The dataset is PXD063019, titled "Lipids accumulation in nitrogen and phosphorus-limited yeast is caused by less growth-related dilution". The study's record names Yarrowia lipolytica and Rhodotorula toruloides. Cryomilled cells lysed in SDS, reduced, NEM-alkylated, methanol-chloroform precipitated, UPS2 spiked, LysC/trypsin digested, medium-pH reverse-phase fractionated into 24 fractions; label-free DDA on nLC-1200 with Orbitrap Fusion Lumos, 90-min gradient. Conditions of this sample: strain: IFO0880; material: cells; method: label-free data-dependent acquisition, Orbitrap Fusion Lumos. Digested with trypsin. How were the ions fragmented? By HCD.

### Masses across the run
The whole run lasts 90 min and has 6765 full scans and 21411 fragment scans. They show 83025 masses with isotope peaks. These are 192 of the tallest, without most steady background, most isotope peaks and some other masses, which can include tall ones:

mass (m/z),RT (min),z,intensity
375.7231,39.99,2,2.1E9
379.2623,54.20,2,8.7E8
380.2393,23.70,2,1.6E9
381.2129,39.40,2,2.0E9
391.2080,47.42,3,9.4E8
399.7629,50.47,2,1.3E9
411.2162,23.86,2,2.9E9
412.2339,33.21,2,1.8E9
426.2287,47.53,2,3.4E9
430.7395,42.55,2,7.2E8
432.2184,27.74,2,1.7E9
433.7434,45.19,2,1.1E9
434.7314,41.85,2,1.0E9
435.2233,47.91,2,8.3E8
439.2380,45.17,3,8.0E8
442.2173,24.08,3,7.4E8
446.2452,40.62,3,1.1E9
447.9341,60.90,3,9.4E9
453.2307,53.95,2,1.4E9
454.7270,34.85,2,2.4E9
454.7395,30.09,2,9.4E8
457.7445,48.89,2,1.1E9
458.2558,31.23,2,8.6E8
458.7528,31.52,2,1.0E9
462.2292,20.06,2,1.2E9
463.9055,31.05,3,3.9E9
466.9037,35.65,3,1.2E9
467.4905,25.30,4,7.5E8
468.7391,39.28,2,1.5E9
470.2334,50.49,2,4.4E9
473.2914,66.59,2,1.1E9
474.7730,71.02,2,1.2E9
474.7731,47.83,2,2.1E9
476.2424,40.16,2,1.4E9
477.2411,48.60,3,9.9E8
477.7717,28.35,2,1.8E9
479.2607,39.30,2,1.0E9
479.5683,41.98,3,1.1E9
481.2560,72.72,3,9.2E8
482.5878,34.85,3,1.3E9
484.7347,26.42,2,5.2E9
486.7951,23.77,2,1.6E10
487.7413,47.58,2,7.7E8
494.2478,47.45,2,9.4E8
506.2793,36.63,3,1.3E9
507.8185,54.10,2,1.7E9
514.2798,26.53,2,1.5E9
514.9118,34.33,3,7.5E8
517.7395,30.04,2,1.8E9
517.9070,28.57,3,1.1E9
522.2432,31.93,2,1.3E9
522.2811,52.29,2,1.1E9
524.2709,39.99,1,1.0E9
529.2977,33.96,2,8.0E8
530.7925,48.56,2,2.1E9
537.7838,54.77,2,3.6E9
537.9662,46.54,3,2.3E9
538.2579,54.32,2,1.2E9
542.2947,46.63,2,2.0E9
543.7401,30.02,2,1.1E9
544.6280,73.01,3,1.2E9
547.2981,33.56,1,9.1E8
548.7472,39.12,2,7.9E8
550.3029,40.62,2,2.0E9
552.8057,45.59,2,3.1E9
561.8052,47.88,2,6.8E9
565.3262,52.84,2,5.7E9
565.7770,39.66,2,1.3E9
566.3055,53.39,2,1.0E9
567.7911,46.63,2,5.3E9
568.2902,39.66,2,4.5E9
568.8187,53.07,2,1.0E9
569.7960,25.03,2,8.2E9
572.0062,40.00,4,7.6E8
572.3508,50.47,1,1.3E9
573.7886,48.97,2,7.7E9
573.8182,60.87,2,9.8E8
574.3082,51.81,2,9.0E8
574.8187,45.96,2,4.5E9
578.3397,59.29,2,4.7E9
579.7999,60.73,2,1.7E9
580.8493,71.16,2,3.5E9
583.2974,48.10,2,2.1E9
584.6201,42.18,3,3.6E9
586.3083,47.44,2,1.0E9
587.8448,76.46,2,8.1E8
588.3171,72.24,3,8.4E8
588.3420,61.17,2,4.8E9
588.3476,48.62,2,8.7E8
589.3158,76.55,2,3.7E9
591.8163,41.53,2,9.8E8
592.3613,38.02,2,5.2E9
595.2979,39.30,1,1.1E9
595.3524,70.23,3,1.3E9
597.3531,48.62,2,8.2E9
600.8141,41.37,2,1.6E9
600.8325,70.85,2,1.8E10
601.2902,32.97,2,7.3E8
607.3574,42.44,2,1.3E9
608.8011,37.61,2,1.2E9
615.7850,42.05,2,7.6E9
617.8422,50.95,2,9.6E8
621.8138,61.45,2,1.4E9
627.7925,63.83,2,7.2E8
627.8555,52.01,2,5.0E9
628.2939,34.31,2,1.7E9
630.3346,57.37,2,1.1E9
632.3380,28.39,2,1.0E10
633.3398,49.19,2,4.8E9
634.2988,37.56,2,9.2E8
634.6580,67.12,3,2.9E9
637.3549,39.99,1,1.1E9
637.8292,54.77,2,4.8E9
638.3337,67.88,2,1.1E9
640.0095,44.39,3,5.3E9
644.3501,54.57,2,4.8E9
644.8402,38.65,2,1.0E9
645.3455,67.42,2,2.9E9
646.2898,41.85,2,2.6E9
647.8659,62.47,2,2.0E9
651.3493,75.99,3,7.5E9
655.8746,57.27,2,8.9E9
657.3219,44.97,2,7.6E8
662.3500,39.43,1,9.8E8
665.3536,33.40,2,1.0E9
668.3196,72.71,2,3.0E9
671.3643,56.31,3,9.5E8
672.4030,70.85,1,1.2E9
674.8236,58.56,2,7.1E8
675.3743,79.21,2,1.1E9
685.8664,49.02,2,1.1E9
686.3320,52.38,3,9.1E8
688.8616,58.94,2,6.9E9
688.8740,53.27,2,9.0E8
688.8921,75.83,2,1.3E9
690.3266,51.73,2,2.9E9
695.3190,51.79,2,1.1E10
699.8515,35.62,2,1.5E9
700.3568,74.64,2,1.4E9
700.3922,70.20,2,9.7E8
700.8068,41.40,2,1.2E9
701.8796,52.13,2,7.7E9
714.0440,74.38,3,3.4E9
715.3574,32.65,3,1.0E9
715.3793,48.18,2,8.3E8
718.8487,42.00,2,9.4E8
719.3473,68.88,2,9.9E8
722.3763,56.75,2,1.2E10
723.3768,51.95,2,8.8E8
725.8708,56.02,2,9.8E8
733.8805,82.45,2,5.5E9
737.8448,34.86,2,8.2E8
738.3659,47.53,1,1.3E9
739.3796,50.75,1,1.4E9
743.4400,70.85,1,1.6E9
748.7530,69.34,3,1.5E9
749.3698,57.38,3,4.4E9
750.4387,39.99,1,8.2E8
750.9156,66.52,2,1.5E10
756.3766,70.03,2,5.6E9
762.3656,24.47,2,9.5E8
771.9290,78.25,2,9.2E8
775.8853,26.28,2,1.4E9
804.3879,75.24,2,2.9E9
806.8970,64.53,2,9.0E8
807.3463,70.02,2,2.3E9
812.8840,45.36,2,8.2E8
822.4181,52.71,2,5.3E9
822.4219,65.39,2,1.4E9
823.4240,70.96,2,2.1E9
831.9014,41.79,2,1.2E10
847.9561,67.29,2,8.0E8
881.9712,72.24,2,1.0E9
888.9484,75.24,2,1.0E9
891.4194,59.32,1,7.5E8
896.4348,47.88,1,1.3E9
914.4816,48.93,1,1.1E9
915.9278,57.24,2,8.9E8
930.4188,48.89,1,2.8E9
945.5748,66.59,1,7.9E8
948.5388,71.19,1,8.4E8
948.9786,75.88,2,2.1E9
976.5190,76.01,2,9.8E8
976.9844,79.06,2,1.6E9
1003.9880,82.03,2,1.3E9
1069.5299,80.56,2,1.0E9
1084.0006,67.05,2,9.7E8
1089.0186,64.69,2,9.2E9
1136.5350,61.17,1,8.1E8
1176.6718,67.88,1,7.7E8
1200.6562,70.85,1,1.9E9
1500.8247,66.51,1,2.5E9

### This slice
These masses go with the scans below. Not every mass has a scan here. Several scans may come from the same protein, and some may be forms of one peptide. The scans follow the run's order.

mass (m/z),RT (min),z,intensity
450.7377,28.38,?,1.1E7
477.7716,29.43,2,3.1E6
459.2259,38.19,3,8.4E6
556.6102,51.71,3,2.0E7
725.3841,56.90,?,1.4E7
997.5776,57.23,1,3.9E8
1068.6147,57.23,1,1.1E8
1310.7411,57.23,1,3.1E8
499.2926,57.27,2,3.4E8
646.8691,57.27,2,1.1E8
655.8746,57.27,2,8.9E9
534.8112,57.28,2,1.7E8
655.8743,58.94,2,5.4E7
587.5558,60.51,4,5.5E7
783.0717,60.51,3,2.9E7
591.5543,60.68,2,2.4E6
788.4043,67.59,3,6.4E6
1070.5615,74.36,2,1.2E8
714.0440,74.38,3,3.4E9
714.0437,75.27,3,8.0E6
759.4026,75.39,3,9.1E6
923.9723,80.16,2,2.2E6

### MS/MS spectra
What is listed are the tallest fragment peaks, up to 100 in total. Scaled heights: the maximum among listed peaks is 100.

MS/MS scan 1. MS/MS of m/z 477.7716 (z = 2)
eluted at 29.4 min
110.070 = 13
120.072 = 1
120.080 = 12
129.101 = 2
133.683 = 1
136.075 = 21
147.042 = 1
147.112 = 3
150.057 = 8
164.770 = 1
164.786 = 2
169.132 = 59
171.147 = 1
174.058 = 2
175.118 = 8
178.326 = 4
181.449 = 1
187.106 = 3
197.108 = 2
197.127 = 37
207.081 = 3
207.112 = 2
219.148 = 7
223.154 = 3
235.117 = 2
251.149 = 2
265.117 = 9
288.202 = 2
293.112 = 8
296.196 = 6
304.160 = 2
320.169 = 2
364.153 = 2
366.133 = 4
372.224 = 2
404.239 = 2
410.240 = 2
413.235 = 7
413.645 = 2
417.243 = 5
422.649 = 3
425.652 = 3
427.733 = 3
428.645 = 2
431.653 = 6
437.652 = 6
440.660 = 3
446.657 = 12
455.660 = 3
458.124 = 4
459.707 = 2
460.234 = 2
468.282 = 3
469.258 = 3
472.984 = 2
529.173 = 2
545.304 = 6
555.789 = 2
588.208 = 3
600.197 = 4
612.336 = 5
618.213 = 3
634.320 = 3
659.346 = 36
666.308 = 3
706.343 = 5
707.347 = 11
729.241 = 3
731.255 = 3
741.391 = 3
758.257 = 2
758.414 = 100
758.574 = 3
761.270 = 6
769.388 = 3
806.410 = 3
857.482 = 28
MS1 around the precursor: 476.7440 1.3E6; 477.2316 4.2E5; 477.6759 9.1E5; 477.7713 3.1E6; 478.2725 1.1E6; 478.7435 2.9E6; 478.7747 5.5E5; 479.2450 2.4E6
Peaks accounted for:
175.118 y1 +R
304.160 y2 +E
417.243 y3 +I
545.304 y4 +Q
659.346 y5 +N
758.414 y6 +V
857.482 y7 +V
197.127 b2 +PV
296.196 b3 +V
410.240 b4 +N
741.391 y6-NH3
169.132 a2
469.258 p-NH3 2+
Peptide: PVVNQIER, 0.99
From: Xylose reductase (FGENESH: predicted gene_11.74, A0A0K3CLY8)

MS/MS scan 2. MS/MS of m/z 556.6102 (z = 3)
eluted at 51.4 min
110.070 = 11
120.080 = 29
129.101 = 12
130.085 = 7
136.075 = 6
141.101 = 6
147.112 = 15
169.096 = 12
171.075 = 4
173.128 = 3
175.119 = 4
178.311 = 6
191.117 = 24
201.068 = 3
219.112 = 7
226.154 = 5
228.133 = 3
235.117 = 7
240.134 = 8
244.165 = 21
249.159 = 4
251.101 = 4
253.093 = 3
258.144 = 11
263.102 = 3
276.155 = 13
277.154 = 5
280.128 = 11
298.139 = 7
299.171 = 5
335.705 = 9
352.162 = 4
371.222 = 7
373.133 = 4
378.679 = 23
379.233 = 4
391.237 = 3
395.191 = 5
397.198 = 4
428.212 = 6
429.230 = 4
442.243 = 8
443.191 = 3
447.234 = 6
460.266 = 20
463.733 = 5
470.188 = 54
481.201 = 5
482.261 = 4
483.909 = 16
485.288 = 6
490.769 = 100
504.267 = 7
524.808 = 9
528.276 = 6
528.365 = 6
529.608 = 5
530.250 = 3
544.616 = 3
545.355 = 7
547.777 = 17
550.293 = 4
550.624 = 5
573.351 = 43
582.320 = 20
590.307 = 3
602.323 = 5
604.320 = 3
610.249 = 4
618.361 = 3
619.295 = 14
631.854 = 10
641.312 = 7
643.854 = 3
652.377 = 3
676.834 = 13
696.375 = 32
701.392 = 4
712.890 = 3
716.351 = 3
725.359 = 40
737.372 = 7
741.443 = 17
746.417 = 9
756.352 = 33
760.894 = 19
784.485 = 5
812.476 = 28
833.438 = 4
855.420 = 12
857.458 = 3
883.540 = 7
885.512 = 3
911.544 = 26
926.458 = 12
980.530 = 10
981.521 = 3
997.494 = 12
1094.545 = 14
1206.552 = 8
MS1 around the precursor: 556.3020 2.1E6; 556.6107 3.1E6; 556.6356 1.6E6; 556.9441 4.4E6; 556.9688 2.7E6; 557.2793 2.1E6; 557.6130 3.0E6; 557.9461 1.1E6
Peaks accounted for:
147.112 y1 +K
244.165 y2 +P
391.237 y3 +F
618.361 y5 +NL
746.417 y6 +Q
442.243 y7 2+ +H
980.530 y8 +P
490.769 y8 2+
641.312 y11 2+ +EGD
676.834 y12 2+ +A
725.359 y13 2+ +P
483.909 y13 3+
219.112 b2 +AF
129.101 y1-H2O
130.085 y1-NH3
226.154 y2-H2O
482.261 y8-NH3 2+
716.351 y13-H2O 2+
191.117 a2
280.128 internal PAE-H2O
298.139 internal PAE
373.133 internal AEGD
470.188 internal PAEGD
590.307 internal PHQNL
737.372 internal PHQNLF
110.070 immonium H
120.080 immonium F
Peptide: AFPAEGDPHQNLFPK, 0.99
From: Xylose reductase (FGENESH: predicted gene_11.74, A0A0K3CLY8)

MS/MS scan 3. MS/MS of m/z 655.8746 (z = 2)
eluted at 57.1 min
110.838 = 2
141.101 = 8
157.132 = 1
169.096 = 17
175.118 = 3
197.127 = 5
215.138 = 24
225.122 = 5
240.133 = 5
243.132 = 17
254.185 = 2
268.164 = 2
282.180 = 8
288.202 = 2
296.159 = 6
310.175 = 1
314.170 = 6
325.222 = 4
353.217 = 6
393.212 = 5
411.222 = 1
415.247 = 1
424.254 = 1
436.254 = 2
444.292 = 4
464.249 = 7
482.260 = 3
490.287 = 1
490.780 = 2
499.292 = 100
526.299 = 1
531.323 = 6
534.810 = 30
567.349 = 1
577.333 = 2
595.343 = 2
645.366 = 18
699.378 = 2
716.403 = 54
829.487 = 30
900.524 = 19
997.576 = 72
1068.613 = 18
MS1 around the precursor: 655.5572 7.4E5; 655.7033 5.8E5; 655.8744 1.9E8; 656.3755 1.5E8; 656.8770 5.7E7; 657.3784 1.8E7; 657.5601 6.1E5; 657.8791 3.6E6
Peaks accounted for:
175.118 y1 +R
288.202 y2 +L
444.292 y4 +GV
531.323 y5 +S
645.366 y6 +N
716.403 y7 +A
829.487 y8 +I
415.247 y8 2+
900.524 y9 +A
997.576 y10 +P
499.292 y10 2+
1068.613 y11 +A
534.810 y11 2+
243.132 b2 +EI
314.170 b3 +A
411.222 b4 +P
482.260 b5 +A
595.343 b6 +I
699.378 y7-NH3
490.287 y10-H2O 2+
490.780 y10-NH3 2+
526.299 y11-NH3 2+
225.122 b2-H2O
296.159 b3-H2O
393.212 b4-H2O
464.249 b5-H2O
577.333 b6-H2O
215.138 a2
567.349 a6
141.101 internal AP-CO
169.096 internal AP
240.133 internal APA
282.180 internal IAP
353.217 internal IAPA
Peptide: EIAPAIANSGVLR, 0.99
From: Xylose reductase (FGENESH: predicted gene_11.74, A0A0K3CLY8)

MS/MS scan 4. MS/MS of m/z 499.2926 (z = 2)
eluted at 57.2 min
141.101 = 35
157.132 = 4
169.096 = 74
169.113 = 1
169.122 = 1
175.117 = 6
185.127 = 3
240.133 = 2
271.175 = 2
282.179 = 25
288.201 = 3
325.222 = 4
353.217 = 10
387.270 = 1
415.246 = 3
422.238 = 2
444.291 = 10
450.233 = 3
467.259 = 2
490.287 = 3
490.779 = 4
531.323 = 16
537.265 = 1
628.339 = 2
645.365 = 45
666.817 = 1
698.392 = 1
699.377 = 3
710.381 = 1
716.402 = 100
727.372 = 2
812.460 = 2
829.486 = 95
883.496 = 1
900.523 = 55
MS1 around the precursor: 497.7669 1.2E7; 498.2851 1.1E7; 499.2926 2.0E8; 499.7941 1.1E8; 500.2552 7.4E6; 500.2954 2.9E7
Against scan 3, this peptide measures about 313.16 Da lighter. The two peak together, so the shorter may have broken off the longer in the ion source. Shared peaks include that scan's y2, y4, y5, y6, y7, y8, y8 2+ and y9. Moved by the same mass: scan 3's b5 to 169.096 (b2 here), b6 to 282.179 (b3 here).
Peaks accounted for:
175.117 y1 +R
288.201 y2 +L
387.270 y3 +V
444.291 y4 +G
531.323 y5 +S
645.365 y6 +N
716.402 y7 +A
829.486 y8 +I
415.246 y8 2+
900.523 y9 +A
169.096 b2 +PA
282.179 b3 +I
353.217 b4 +A
467.259 b5 +N
710.381 b8 +SGV
271.175 y2-NH3
628.339 y6-NH3
698.392 y7-H2O
699.377 y7-NH3
812.460 y8-NH3
883.496 y9-NH3
450.233 b5-NH3
537.265 b6-NH3
141.101 a2
325.222 a4
490.287 p-H2O 2+
490.779 p-NH3 2+
157.132 internal AI-CO
185.127 internal AI
Peptide: PAIANSGVLR, 0.99
From: Xylose reductase (FGENESH: predicted gene_11.74, A0A0K3CLY8)

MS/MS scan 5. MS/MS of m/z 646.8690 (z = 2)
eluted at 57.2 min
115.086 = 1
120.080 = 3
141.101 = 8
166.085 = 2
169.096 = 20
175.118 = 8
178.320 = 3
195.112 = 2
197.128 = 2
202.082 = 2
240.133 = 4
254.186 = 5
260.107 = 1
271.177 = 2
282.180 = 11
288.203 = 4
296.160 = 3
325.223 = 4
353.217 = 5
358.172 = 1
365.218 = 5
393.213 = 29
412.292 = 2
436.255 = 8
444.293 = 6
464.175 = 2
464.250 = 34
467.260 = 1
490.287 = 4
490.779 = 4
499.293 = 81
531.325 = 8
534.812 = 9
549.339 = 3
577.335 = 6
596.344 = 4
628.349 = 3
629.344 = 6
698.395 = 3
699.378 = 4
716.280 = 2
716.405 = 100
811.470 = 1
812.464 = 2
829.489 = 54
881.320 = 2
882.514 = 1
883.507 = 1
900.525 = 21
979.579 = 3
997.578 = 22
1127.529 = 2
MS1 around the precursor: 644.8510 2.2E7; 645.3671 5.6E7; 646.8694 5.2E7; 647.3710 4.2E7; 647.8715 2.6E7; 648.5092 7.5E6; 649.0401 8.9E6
Relative to scan 3, this peptide measures about 18.01 Da lighter. Recurring here: scan 3's y4, y5, y7, y8, y9, y10, y10 2+ and y11 2+. Moved by the same mass: that scan's b3 to 296.160, b4 to 393.213, b5 to 464.250, b6 to 577.335.
Peaks accounted for:
175.118 y1 +R
288.203 y2 +L
444.293 y4 +GV
531.325 y5 +S
716.405 y7 +AN
829.489 y8 +I
900.525 y9 +A
997.578 y10 +P
499.293 y10 2+
534.812 y11 2+ +A
296.160 b3 +[Glu->pyro-Glu]-EIA
393.213 b4 +P
464.250 b5 +A
577.335 b6 +I
271.177 y2-NH3
698.395 y7-H2O
699.378 y7-NH3
812.464 y8-NH3
882.514 y9-H2O
883.507 y9-NH3
490.287 y10-H2O 2+
490.779 y10-NH3 2+
197.128 a2
365.218 a4
436.255 a5
549.339 a6
141.101 internal AP-CO
169.096 internal AP
202.082 internal NS
240.133 internal APA
282.180 internal IAP
353.217 internal IAPA
358.172 internal NSGV
467.260 internal PAIAN
Peptide: [Glu->pyro-Glu]-EIAPAIANSGVLR, 0.75
From: Xylose reductase (FGENESH: predicted gene_11.74, A0A0K3CLY8), if the peptide is right

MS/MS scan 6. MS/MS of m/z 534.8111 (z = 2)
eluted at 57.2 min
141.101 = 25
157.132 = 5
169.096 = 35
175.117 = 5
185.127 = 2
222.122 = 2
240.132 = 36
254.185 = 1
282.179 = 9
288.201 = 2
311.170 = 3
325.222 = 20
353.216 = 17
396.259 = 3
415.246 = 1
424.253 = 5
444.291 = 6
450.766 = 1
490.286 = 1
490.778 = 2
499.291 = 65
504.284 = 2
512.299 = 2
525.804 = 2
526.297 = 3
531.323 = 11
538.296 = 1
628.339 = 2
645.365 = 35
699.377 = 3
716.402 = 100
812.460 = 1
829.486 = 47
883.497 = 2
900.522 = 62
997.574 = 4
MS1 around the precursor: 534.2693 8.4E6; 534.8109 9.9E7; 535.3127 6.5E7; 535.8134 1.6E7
Against scan 4, this peptide measures about 71.04 Da heavier. The two peak together, so the shorter may have broken off the longer in the ion source. Recurring here: that scan's y2, y4, y5, y6, y7, y8, y8 2+ and y9. Shifted by that mass: scan 4's b2 to 240.132 (b3 here), b3 to 353.216 (b4 here), b4 to 424.253 (b5 here), b5 to 538.296 (b6 here).
Peaks accounted for:
175.117 y1 +R
288.201 y2 +L
444.291 y4 +GV
531.323 y5 +S
645.365 y6 +N
716.402 y7 +A
829.486 y8 +I
415.246 y8 2+
900.522 y9 +A
450.766 y9 2+
997.574 y10 +P
499.291 y10 2+
169.096 b2 +AP
240.132 b3 +A
353.216 b4 +I
424.253 b5 +A
538.296 b6 +N
628.339 y6-NH3
699.377 y7-NH3
812.460 y8-NH3
883.497 y9-NH3
490.286 y10-H2O 2+
490.778 y10-NH3 2+
222.122 b3-H2O
141.101 a2
325.222 a4
396.259 a5
525.804 p-H2O 2+
526.297 p-NH3 2+
157.132 internal AI-CO
185.127 internal AI
282.179 internal PAI
Peptide: APAIANSGVLR, 0.99
From: Xylose reductase (FGENESH: predicted gene_11.74, A0A0K3CLY8)

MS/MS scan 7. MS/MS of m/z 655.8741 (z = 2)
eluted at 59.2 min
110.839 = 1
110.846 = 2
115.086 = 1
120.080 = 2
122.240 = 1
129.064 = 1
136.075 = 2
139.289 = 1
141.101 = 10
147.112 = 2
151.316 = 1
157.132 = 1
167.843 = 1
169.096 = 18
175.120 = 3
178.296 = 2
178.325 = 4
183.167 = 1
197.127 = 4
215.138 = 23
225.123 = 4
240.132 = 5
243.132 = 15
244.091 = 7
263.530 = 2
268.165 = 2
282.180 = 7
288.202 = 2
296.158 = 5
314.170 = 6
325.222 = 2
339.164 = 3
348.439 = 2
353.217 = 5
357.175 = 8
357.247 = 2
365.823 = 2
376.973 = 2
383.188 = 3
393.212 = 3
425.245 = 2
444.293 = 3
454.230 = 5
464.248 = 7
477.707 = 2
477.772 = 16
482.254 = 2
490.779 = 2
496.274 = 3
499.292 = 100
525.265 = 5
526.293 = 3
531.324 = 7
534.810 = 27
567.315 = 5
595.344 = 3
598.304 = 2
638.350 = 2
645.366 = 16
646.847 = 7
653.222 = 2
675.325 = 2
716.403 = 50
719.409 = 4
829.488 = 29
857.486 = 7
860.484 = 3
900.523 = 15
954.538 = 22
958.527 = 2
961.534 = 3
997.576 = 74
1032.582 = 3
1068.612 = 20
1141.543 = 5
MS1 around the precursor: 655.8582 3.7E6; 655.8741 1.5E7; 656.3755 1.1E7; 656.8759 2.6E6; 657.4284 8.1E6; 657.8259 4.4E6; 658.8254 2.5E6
The same precursor as scan 3, but 2 min later. Recurring here: that scan's y6, y7, y8, y9, y10, y10 2+, y11 and y11 2+.
Peaks accounted for:
175.120 y1 +R
288.202 y2 +L
444.293 y4 +GV
531.324 y5 +S
645.366 y6 +N
716.403 y7 +A
829.488 y8 +I
900.523 y9 +A
997.576 y10 +P
499.292 y10 2+
1068.612 y11 +A
534.810 y11 2+
243.132 b2 +EI
314.170 b3 +A
595.344 b6 +PAI
490.779 y10-NH3 2+
526.293 y11-NH3 2+
225.123 b2-H2O
296.158 b3-H2O
393.212 b4-H2O
464.248 b5-H2O
215.138 a2
141.101 internal AP-CO
169.096 internal AP
240.132 internal APA
282.180 internal IAP
353.217 internal IAPA
Peptide: EIAPAIANSGVLR, 0.99
From: Xylose reductase (FGENESH: predicted gene_11.74, A0A0K3CLY8)
Probably co-isolated: QDLPPAGGFAPIK, 2+, precursor 655.86. Ions: y1 147.112, b2 244.091, b3 357.175, y3 357.247, b4 454.230, y9 857.486, y10 954.538

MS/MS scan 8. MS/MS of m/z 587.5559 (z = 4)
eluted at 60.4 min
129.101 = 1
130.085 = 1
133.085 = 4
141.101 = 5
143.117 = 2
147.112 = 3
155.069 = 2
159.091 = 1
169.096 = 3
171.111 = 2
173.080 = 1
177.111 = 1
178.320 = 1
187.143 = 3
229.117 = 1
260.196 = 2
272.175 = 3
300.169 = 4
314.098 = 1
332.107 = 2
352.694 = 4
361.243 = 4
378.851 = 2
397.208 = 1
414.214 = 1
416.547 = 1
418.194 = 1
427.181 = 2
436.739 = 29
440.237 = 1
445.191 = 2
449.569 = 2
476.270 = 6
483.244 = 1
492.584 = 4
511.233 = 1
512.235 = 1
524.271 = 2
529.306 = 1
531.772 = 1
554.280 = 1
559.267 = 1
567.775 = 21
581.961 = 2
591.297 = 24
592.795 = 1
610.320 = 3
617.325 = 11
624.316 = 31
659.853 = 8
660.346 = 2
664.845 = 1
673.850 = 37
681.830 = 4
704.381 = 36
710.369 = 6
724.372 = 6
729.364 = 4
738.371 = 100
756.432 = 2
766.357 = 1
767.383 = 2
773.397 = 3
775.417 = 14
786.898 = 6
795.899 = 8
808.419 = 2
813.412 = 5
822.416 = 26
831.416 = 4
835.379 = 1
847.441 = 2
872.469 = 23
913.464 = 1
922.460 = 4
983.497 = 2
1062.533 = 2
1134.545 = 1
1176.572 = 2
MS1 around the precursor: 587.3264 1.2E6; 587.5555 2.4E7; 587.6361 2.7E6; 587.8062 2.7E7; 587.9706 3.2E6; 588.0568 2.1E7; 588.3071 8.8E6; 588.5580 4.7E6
Peaks accounted for:
147.112 y1 +K
260.196 y2 +L
361.243 y3 +T
476.270 y4 +D
591.297 y5 +D
704.381 y6 +L
352.694 y6 2+
775.417 y7 +A
872.469 y8 +P
436.739 y8 2+
664.845 y12 2+
300.169 b2 +LW
414.214 b3 +N
766.357 b6 +SQH
922.460 b7 +R
1134.545 b9 +PD
567.775 b9 2+
378.851 b9 3+
624.316 b10 2+ +L
416.547 b10 3+
673.850 b11 2+ +V
449.569 b11 3+
738.371 b12 2+ +E
492.584 b12 3+
786.898 b13 2+ +P
822.416 b14 2+ +A
129.101 y1-H2O
130.085 y1-NH3
983.497 y9-H2O
559.267 b9-NH3 2+
729.364 b12-H2O 2+
813.412 b14-H2O 2+
272.175 a2
141.101 internal PA-CO
169.096 internal PA
229.117 internal DL
314.098 internal DDT-H2O
332.107 internal DDT
397.208 internal VEPA
445.191 internal LDDT
512.235 internal PALDD
554.280 internal PDLVE
159.091 immonium W
Peptide: LWNSQHRPDLVEPALDDTLK, 0.99
From: Xylose reductase (FGENESH: predicted gene_11.74, A0A0K3CLY8)

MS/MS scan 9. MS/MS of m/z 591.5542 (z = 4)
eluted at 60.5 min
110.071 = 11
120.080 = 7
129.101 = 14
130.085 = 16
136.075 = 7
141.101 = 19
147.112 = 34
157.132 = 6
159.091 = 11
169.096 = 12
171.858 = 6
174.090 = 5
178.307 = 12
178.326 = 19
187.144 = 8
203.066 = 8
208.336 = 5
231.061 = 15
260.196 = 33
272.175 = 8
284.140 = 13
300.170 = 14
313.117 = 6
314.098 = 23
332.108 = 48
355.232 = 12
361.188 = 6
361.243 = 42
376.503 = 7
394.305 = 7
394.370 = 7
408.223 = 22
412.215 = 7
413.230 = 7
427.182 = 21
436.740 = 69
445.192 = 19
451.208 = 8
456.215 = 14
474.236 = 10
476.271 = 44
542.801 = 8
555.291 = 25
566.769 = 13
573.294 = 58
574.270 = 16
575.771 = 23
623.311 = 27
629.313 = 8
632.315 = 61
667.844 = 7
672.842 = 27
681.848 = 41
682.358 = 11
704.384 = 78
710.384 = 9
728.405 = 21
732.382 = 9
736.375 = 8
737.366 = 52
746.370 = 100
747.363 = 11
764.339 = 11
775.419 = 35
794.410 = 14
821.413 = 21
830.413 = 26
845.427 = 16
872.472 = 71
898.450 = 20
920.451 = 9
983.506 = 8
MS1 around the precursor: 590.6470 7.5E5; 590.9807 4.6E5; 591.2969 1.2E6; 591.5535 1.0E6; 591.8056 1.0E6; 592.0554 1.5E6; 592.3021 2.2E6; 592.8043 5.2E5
Compared with scan 8, the neutral mass is about 15.99 Da heavier. Recurring here: that scan's y1, y2, y3, y4, y6, y7, y8 and y8 2+. Shifted by that mass, divided by the ion's charge: scan 8's b9 2+ to 575.771, b10 2+ to 632.315, b11 2+ to 681.848, b12 2+ to 746.370, b14 2+ to 830.413.
Peaks accounted for:
147.112 y1 +K
260.196 y2 +L
361.243 y3 +T
476.271 y4 +D
704.384 y6 +LD
775.419 y7 +A
872.472 y8 +P
436.740 y8 2+
300.170 b2 +LW
575.771 b9 2+
632.315 b10 2+ +L
681.848 b11 2+ +V
746.370 b12 2+ +E
830.413 b14 2+ +PA
129.101 y1-H2O
130.085 y1-NH3
574.270 y5-NH3
983.506 y9-H2O
764.339 b6-H2O
920.451 b7-H2O
566.769 b9-H2O 2+
623.311 b10-H2O 2+
672.842 b11-H2O 2+
737.366 b12-H2O 2+
821.413 b14-H2O 2+
272.175 a2
141.101 internal PA-CO
169.096 internal PA
203.066 internal DD-CO
231.061 internal DD
314.098 internal DDT-H2O
332.108 internal DDT
445.192 internal LDDT
110.071 immonium H
159.091 immonium W
Peptide: LWNSQH[Oxidation]RPDLVEPALDDTLK, 0.60; LWNSQHRP[Oxidation]DLVEPALDDTLK, 0.05
From: Xylose reductase (FGENESH: predicted gene_11.74, A0A0K3CLY8), if the peptide is right

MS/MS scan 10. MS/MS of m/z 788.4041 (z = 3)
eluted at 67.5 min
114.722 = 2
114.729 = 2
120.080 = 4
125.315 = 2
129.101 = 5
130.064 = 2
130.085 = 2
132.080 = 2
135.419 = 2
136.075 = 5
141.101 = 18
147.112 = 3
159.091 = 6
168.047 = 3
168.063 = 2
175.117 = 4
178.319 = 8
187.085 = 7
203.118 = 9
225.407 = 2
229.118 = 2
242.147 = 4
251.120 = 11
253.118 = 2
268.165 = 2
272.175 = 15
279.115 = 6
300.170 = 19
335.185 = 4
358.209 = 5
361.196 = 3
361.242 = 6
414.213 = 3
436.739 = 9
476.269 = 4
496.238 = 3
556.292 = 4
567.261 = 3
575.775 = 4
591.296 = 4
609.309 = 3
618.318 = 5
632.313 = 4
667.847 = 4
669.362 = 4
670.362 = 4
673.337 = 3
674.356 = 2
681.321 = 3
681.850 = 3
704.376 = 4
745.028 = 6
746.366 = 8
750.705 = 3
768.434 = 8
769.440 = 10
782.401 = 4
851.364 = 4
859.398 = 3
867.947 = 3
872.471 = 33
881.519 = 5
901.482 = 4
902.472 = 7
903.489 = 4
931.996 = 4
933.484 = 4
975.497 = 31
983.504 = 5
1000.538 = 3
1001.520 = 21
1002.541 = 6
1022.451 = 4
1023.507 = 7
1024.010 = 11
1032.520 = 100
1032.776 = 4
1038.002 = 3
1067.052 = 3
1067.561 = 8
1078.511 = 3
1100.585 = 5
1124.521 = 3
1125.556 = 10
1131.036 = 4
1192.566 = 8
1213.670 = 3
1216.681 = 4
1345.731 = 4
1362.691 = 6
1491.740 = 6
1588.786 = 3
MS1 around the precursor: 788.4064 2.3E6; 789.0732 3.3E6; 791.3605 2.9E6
Compared with scan 8, the neutral mass is about 16.00 Da heavier. Recurring here: that scan's b3, y1, y3, y4, y5, y6, y8 and y8 2+. Shifted by that mass, divided by the ion's charge: that scan's b9 2+ to 575.775, b10 2+ to 632.313, b11 2+ to 681.850, b12 2+ to 746.366.
Peaks accounted for:
147.112 y1 +K
361.242 y3 +TL
476.269 y4 +D
591.296 y5 +D
704.376 y6 +L
872.471 y8 +PA
436.739 y8 2+
1001.520 y9 +E
1100.585 y10 +V
1213.670 y11 +L
867.947 y15 2+
931.996 y16 2+ +Q
975.497 y17 2+ +S
1032.520 y18 2+ +N
1125.556 y19 2+ +W
750.705 y19 3+
300.170 b2 +LW
414.213 b3 +N
575.775 b9 2+
632.313 b10 2+ +L
1362.691 b11 +V
681.850 b11 2+
1491.740 b12 +E
746.366 b12 2+
1588.786 b13 +P
129.101 y1-H2O
130.085 y1-NH3
983.504 y9-H2O
1023.507 y18-H2O 2+
1024.010 y18-NH3 2+
567.261 b9-NH3 2+
673.337 b11-NH3 2+
272.175 a2
782.401 p-H2O 3+
229.118 internal DL
159.091 immonium W
Peptide: LWNSQH[Oxidation]RPDLVEPALDDTLK, 0.65; LWNSQHRP[Oxidation]DLVEPALDDTLK, 0.05
From: Xylose reductase (FGENESH: predicted gene_11.74, A0A0K3CLY8), if the peptide is right

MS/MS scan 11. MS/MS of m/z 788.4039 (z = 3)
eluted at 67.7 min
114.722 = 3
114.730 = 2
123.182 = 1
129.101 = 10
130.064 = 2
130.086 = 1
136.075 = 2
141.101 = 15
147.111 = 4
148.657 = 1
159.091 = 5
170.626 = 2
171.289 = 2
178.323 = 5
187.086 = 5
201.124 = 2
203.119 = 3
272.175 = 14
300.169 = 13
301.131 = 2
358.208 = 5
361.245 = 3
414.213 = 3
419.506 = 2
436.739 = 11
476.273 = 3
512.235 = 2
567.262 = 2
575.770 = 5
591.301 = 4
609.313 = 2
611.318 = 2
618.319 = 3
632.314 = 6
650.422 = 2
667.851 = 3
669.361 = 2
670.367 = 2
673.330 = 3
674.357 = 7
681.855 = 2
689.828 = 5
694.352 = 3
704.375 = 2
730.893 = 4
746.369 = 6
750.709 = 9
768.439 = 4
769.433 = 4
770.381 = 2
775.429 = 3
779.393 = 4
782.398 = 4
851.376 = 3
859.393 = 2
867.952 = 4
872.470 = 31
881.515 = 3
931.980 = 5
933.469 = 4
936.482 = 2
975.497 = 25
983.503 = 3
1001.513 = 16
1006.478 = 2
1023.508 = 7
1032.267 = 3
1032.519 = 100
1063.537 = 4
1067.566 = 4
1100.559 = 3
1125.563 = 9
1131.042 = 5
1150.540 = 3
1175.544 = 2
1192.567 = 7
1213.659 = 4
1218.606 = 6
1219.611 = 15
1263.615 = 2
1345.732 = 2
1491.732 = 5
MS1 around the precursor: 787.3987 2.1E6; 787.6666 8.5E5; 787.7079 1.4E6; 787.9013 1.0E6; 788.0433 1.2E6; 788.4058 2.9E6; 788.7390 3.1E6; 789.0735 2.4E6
Against scan 8, the neutral mass is about 16.00 Da heavier. Recurring here: scan 8's y1, y3, y4, y5, y6, y7, y8 and y8 2+. Shifted by that mass, divided by the ion's charge: scan 8's b9 to 1150.540, b9 2+ to 575.770, b10 2+ to 632.314, b11 2+ to 681.855, b12 2+ to 746.369.
Peaks accounted for:
147.111 y1 +K
361.245 y3 +TL
476.273 y4 +D
591.301 y5 +D
704.375 y6 +L
775.429 y7 +A
872.470 y8 +P
436.739 y8 2+
1001.513 y9 +E
1213.659 y11 +LV
867.952 y15 2+
931.980 y16 2+ +Q
975.497 y17 2+ +S
1032.519 y18 2+ +N
1125.563 y19 2+ +W
750.709 y19 3+
300.169 b2 +LW
414.213 b3 +N
1150.540 b9
575.770 b9 2+
1263.615 b10 +L
632.314 b10 2+
681.855 b11 2+ +V
1491.732 b12 +E
746.369 b12 2+
129.101 y1-H2O
130.086 y1-NH3
983.503 y9-H2O
1023.508 y18-H2O 2+
567.262 b9-NH3 2+
673.330 b11-NH3 2+
272.175 a2
782.398 p-H2O 3+
301.131 internal WN
512.235 internal PALDD
159.091 immonium W
Peptide: LWNSQH[Oxidation]RPDLVEPALDDTLK, 0.65; LWNSQHRP[Oxidation]DLVEPALDDTLK, 0.05
From: Xylose reductase (FGENESH: predicted gene_11.74, A0A0K3CLY8), if the peptide is right

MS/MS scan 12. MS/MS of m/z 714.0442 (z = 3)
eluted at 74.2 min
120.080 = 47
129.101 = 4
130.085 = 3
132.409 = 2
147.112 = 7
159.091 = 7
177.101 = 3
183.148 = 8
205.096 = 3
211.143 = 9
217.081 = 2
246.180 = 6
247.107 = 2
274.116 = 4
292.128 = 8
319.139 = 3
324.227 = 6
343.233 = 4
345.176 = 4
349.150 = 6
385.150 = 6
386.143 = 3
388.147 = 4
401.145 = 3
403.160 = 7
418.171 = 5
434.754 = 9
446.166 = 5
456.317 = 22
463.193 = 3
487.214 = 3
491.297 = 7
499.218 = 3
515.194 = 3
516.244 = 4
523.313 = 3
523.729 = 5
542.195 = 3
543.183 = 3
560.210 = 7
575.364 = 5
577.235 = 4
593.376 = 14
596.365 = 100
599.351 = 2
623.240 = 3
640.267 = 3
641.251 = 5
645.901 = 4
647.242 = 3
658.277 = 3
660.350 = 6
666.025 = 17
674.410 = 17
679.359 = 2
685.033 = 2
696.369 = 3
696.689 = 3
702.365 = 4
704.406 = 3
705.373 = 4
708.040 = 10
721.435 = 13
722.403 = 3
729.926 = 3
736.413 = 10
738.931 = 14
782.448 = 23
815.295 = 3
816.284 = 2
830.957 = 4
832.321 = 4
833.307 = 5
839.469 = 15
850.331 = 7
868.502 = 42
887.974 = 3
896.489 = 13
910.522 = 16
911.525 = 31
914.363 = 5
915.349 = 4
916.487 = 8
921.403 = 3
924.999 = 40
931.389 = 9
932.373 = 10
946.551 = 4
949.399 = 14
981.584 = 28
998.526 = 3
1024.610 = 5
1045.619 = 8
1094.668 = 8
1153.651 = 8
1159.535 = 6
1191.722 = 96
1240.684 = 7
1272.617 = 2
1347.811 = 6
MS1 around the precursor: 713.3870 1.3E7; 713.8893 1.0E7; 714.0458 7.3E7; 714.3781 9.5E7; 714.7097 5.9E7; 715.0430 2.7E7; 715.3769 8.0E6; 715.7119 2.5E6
Peaks accounted for:
147.112 y1 +K
246.180 y2 +V
456.317 y4 +PI
593.376 y5 +H
721.435 y6 +Q
868.502 y7 +F
434.754 y7 2+
981.584 y8 +L
491.297 y8 2+
1094.668 y9 +L
1191.722 y10 +P
596.365 y10 2+
645.901 y11 2+ +V
1347.811 y12 +G
674.410 y12 2+
738.931 y13 2+ +E
782.448 y14 2+ +S
839.469 y15 2+ +N
896.489 y16 2+ +N
924.999 y17 2+ +G
998.526 y18 2+ +F
666.025 y18 3+
685.033 y19 3+ +G
292.128 b3 +SGF
349.150 b4 +G
463.193 b5 +N
577.235 b6 +N
850.331 b9 +SEG
949.399 b10 +V
1159.535 b12 +PL
1272.617 b13 +L
129.101 y1-H2O
130.085 y1-NH3
704.406 y6-NH3
729.926 y13-H2O 2+
830.957 y15-NH3 2+
887.974 y16-NH3 2+
916.487 y17-NH3 2+
274.116 b3-H2O
446.166 b5-NH3
560.210 b6-NH3
647.242 b7-NH3
832.321 b9-H2O
833.307 b9-NH3
931.389 b10-H2O
932.373 b10-NH3
921.403 a10
708.040 p-H2O 3+
177.101 internal GF-CO
183.148 internal PL-CO
205.096 internal GF
211.143 internal PL
217.081 internal SE
319.139 internal FGN
324.227 internal PLL
388.147 internal NSEG
599.351 internal PLLFQ
736.413 internal PLLFQH
120.080 immonium F
Peptide: SGFGNNSEGVPLLFQHPIVK, 0.99
From: Xylose reductase (FGENESH: predicted gene_11.74, A0A0K3CLY8)

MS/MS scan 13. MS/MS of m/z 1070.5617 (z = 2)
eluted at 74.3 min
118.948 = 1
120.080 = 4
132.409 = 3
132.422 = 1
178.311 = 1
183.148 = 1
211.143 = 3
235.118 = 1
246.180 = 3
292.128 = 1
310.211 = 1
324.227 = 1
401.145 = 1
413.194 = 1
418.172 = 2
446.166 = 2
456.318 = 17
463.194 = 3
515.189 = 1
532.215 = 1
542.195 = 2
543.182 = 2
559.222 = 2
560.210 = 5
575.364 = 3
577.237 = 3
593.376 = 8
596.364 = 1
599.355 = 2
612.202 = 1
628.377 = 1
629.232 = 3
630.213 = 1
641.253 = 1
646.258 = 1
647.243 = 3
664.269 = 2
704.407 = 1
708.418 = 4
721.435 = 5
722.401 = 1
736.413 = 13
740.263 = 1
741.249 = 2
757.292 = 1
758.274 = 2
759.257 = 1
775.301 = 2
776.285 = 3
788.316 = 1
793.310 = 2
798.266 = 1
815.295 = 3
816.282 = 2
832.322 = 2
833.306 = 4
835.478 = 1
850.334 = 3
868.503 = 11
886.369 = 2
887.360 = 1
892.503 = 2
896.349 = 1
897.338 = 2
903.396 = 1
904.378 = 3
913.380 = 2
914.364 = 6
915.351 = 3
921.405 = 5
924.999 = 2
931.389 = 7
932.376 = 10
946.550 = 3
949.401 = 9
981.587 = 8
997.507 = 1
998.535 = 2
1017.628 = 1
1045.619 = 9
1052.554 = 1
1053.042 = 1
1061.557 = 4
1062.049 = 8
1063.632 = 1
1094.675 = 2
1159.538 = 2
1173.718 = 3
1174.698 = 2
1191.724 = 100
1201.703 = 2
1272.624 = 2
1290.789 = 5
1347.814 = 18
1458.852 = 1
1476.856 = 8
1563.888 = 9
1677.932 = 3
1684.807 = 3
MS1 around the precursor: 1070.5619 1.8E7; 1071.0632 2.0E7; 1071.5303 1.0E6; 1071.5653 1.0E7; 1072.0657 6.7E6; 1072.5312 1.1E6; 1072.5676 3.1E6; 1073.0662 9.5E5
The same neutral mass as scan 12, in a different charge state and at about the same time. Shared peaks include that scan's y7, y8, y9, y10, y10 2+, y12, y17 2+ and y18 2+.
Peaks accounted for:
246.180 y2 +VK
456.318 y4 +PI
593.376 y5 +H
721.435 y6 +Q
868.503 y7 +F
981.587 y8 +L
1094.675 y9 +L
1191.724 y10 +P
596.364 y10 2+
1290.789 y11 +V
1347.814 y12 +G
1476.856 y13 +E
1563.888 y14 +S
1677.932 y15 +N
924.999 y17 2+ +GN
998.535 y18 2+ +F
292.128 b3 +SGF
463.194 b5 +GN
577.237 b6 +N
664.269 b7 +S
793.310 b8 +E
850.334 b9 +G
949.401 b10 +V
1159.538 b12 +PL
1272.624 b13 +L
1684.807 b16 +FQH
997.507 b19 2+ +PIV
704.407 y6-NH3
1174.698 y10-NH3
1458.852 y13-H2O
446.166 b5-NH3
559.222 b6-H2O
560.210 b6-NH3
646.258 b7-H2O
647.243 b7-NH3
775.301 b8-H2O
776.285 b8-NH3
832.322 b9-H2O
833.306 b9-NH3
931.389 b10-H2O
932.376 b10-NH3
921.405 a10
1061.557 p-H2O 2+
1062.049 p-NH3 2+
183.148 internal PL-CO
211.143 internal PL
235.118 internal HP
310.211 internal VPL
324.227 internal PLL
413.194 internal FQH
599.355 internal PLLFQ
736.413 internal PLLFQH
120.080 immonium F
Peptide: SGFGNNSEGVPLLFQHPIVK, 0.99
From: Xylose reductase (FGENESH: predicted gene_11.74, A0A0K3CLY8)

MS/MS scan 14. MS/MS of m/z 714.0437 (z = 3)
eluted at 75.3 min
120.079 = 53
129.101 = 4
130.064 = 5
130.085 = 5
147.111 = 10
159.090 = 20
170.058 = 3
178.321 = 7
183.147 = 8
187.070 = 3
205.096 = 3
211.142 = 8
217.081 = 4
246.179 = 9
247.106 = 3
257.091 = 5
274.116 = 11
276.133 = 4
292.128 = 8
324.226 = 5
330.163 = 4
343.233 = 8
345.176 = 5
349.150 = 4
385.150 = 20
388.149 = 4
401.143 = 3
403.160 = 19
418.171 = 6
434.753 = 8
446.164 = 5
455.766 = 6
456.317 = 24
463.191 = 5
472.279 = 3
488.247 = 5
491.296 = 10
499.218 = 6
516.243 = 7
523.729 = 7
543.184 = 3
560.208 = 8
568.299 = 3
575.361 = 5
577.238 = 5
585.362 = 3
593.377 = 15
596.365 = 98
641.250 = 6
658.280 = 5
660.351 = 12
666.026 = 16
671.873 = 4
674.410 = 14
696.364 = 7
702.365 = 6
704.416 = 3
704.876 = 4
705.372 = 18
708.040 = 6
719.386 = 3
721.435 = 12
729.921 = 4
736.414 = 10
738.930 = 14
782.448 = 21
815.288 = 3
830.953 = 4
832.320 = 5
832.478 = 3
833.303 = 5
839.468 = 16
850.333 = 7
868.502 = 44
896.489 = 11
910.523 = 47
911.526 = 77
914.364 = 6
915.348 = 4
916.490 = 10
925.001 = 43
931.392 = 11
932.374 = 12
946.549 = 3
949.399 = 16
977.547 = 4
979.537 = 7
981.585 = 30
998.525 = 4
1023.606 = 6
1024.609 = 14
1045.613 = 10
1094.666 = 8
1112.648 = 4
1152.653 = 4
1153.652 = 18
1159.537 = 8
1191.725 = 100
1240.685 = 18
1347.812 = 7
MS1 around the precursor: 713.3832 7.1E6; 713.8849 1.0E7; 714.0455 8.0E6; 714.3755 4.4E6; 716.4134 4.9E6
Same neutral mass as scan 13, at another charge. The peaks in common include scan 13's y7, y8, y9, y10, y10 2+, y12, y17 2+ and y18 2+.
Peaks accounted for:
147.111 y1 +K
246.179 y2 +V
456.317 y4 +PI
593.377 y5 +H
721.435 y6 +Q
868.502 y7 +F
434.753 y7 2+
981.585 y8 +L
491.296 y8 2+
1094.666 y9 +L
1191.725 y10 +P
596.365 y10 2+
1347.812 y12 +GV
674.410 y12 2+
738.930 y13 2+ +E
782.448 y14 2+ +S
839.468 y15 2+ +N
896.489 y16 2+ +N
925.001 y17 2+ +G
998.525 y18 2+ +F
666.026 y18 3+
292.128 b3 +SGF
349.150 b4 +G
463.191 b5 +N
577.238 b6 +N
850.333 b9 +SEG
949.399 b10 +V
1159.537 b12 +PL
129.101 y1-H2O
130.085 y1-NH3
729.921 y13-H2O 2+
830.953 y15-NH3 2+
916.490 y17-NH3 2+
274.116 b3-H2O
446.164 b5-NH3
560.208 b6-NH3
832.320 b9-H2O
833.303 b9-NH3
931.392 b10-H2O
932.374 b10-NH3
708.040 p-H2O 3+
183.147 internal PL-CO
187.070 internal EG
205.096 internal GF
211.142 internal PL
217.081 internal SE
276.133 internal FQ
324.226 internal PLL
388.149 internal NSEG
736.414 internal PLLFQH
120.079 immonium F
Peptide: SGFGNNSEGVPLLFQHPIVK, 0.99
From: Xylose reductase (FGENESH: predicted gene_11.74, A0A0K3CLY8)

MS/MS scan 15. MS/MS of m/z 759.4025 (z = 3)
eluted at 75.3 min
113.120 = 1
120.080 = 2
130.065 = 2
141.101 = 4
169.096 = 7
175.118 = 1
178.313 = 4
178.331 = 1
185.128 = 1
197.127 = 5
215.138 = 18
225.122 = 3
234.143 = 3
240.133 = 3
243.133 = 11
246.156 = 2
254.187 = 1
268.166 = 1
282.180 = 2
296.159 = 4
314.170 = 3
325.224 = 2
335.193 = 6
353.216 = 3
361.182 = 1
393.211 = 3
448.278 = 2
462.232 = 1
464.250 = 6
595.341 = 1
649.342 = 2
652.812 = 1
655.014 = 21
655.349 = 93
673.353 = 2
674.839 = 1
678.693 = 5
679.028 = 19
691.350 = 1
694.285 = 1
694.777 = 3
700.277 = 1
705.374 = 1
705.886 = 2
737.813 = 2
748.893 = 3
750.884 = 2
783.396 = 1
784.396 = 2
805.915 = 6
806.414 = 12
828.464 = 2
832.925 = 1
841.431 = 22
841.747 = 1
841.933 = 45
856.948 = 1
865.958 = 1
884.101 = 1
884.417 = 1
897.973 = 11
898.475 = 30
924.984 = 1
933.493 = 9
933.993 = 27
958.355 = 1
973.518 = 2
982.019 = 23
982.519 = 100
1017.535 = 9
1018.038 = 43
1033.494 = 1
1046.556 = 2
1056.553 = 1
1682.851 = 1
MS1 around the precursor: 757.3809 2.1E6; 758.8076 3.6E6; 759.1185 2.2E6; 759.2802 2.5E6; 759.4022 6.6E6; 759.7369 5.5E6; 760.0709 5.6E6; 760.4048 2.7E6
Relative to scan 3, the neutral mass is about 965.45 Da heavier. The peaks in common include scan 3's b2, b3 and b6. Shifted by that mass, divided by the ion's charge: scan 3's y8 2+ to 897.973 (y16 2+ here), y10 2+ to 982.019 (y18 2+ here), y11 2+ to 1017.535 (y19 2+ here).
Peaks accounted for:
234.143 y2 +SK
335.193 y3 +T
448.278 y4 +I
705.374 y12 2+
748.893 y13 2+ +S
805.915 y14 2+ +N
897.973 y16 2+ +IA
933.493 y17 2+ +A
982.019 y18 2+ +P
655.014 y18 3+
1017.535 y19 2+ +A
678.693 y19 3+
243.133 b2 +EI
314.170 b3 +A
595.341 b6 +PAI
841.431 b16 2+
924.984 y17-NH3 2+
225.122 b2-H2O
296.159 b3-H2O
393.211 b4-H2O
464.250 b5-H2O
832.925 b16-NH3 2+
1056.553 b20-H2O 2+
215.138 a2
240.133 internal APA
282.180 internal IAP
353.216 internal IAPA
120.080 immonium F
Peptide: EIAPAIANSGVLREEMFITSK, 0.99
From: Xylose reductase (FGENESH: predicted gene_11.74, A0A0K3CLY8)

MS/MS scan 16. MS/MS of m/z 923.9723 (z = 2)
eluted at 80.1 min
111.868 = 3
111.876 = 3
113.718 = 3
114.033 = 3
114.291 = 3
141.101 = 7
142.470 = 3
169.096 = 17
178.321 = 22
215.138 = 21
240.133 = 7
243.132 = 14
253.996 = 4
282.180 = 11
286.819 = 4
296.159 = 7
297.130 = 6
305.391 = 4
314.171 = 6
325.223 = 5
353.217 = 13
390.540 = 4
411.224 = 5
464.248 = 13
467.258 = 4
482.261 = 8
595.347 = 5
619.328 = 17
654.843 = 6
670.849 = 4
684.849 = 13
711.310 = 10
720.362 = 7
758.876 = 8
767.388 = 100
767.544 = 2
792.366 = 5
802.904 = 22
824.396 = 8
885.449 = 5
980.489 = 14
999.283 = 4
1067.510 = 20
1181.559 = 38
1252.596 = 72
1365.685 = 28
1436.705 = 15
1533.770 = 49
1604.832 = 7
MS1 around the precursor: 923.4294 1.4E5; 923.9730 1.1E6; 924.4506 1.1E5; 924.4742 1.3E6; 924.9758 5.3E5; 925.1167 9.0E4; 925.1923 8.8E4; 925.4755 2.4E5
Compared with scan 15, the neutral mass is about 429.26 Da lighter. Recurring here: scan 15's b2, b3 and b6. Shifted by that mass, divided by the ion's charge: that scan's y18 2+ to 767.388 (y14 2+ here), y19 2+ to 802.904 (y15 2+ here).
Peaks accounted for:
297.130 y2 +MF
711.310 y5 +REE
824.396 y6 +L
980.489 y8 +GV
1067.510 y9 +S
1181.559 y10 +N
1252.596 y11 +A
1365.685 y12 +I
1436.705 y13 +A
1533.770 y14 +P
767.388 y14 2+
1604.832 y15 +A
802.904 y15 2+
243.132 b2 +EI
314.171 b3 +A
411.224 b4 +P
482.261 b5 +A
595.347 b6 +I
758.876 y14-NH3 2+
296.159 b3-H2O
464.248 b5-H2O
215.138 a2
141.101 internal AP-CO
169.096 internal AP
240.133 internal APA
282.180 internal IAP
353.217 internal IAPA
467.258 internal PAIAN
Peptide: EIAPAIANSGVLREEMF, 0.99
From: Xylose reductase (FGENESH: predicted gene_11.74, A0A0K3CLY8)

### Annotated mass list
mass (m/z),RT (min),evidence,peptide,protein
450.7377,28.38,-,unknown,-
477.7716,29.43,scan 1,PVVNQIER,Xylose reductase (A0A0K3CLY8)
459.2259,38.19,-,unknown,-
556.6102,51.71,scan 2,AFPAEGDPHQNLFPK,Xylose reductase (A0A0K3CLY8)
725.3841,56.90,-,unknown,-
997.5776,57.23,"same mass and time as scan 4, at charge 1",PAIANSGVLR,Xylose reductase (A0A0K3CLY8)
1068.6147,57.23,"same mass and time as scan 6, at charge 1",APAIANSGVLR,Xylose reductase (A0A0K3CLY8)
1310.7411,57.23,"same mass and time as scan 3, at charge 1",EIAPAIANSGVLR,Xylose reductase (A0A0K3CLY8)
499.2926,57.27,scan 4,PAIANSGVLR,Xylose reductase (A0A0K3CLY8)
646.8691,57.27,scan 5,[Glu->pyro-Glu]-EIAPAIANSGVLR (uncertain),"Xylose reductase (A0A0K3CLY8), if the peptide is right"
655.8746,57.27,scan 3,EIAPAIANSGVLR,Xylose reductase (A0A0K3CLY8)
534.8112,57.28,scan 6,APAIANSGVLR,Xylose reductase (A0A0K3CLY8)
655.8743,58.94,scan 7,EIAPAIANSGVLR,Xylose reductase (A0A0K3CLY8)
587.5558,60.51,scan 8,LWNSQHRPDLVEPALDDTLK,Xylose reductase (A0A0K3CLY8)
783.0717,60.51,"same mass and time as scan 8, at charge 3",LWNSQHRPDLVEPALDDTLK,Xylose reductase (A0A0K3CLY8)
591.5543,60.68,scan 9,LWNSQH[Oxidation]RPDLVEPALDDTLK (uncertain),"Xylose reductase (A0A0K3CLY8), if the peptide is right"
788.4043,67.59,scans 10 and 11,LWNSQH[Oxidation]RPDLVEPALDDTLK (uncertain),"Xylose reductase (A0A0K3CLY8), if the peptide is right"
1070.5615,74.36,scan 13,SGFGNNSEGVPLLFQHPIVK,Xylose reductase (A0A0K3CLY8)
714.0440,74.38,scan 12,SGFGNNSEGVPLLFQHPIVK,Xylose reductase (A0A0K3CLY8)
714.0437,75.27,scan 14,SGFGNNSEGVPLLFQHPIVK,Xylose reductase (A0A0K3CLY8)
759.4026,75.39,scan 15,EIAPAIANSGVLREEMFITSK,Xylose reductase (A0A0K3CLY8)
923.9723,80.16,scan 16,EIAPAIANSGVLREEMF,Xylose reductase (A0A0K3CLY8)

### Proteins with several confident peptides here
- Scans 1, 2, 3, 4, 6, 7, 8, 12, 13, 14, 15 and 16: 9 peptides of Xylose reductase (FGENESH: predicted gene_11.74, A0A0K3CLY8). These scans cover residues 58-98, 115-129, 183-190 and 214-233 of its 326 residues. Scans 5, 9, 10 and 11 may belong here too.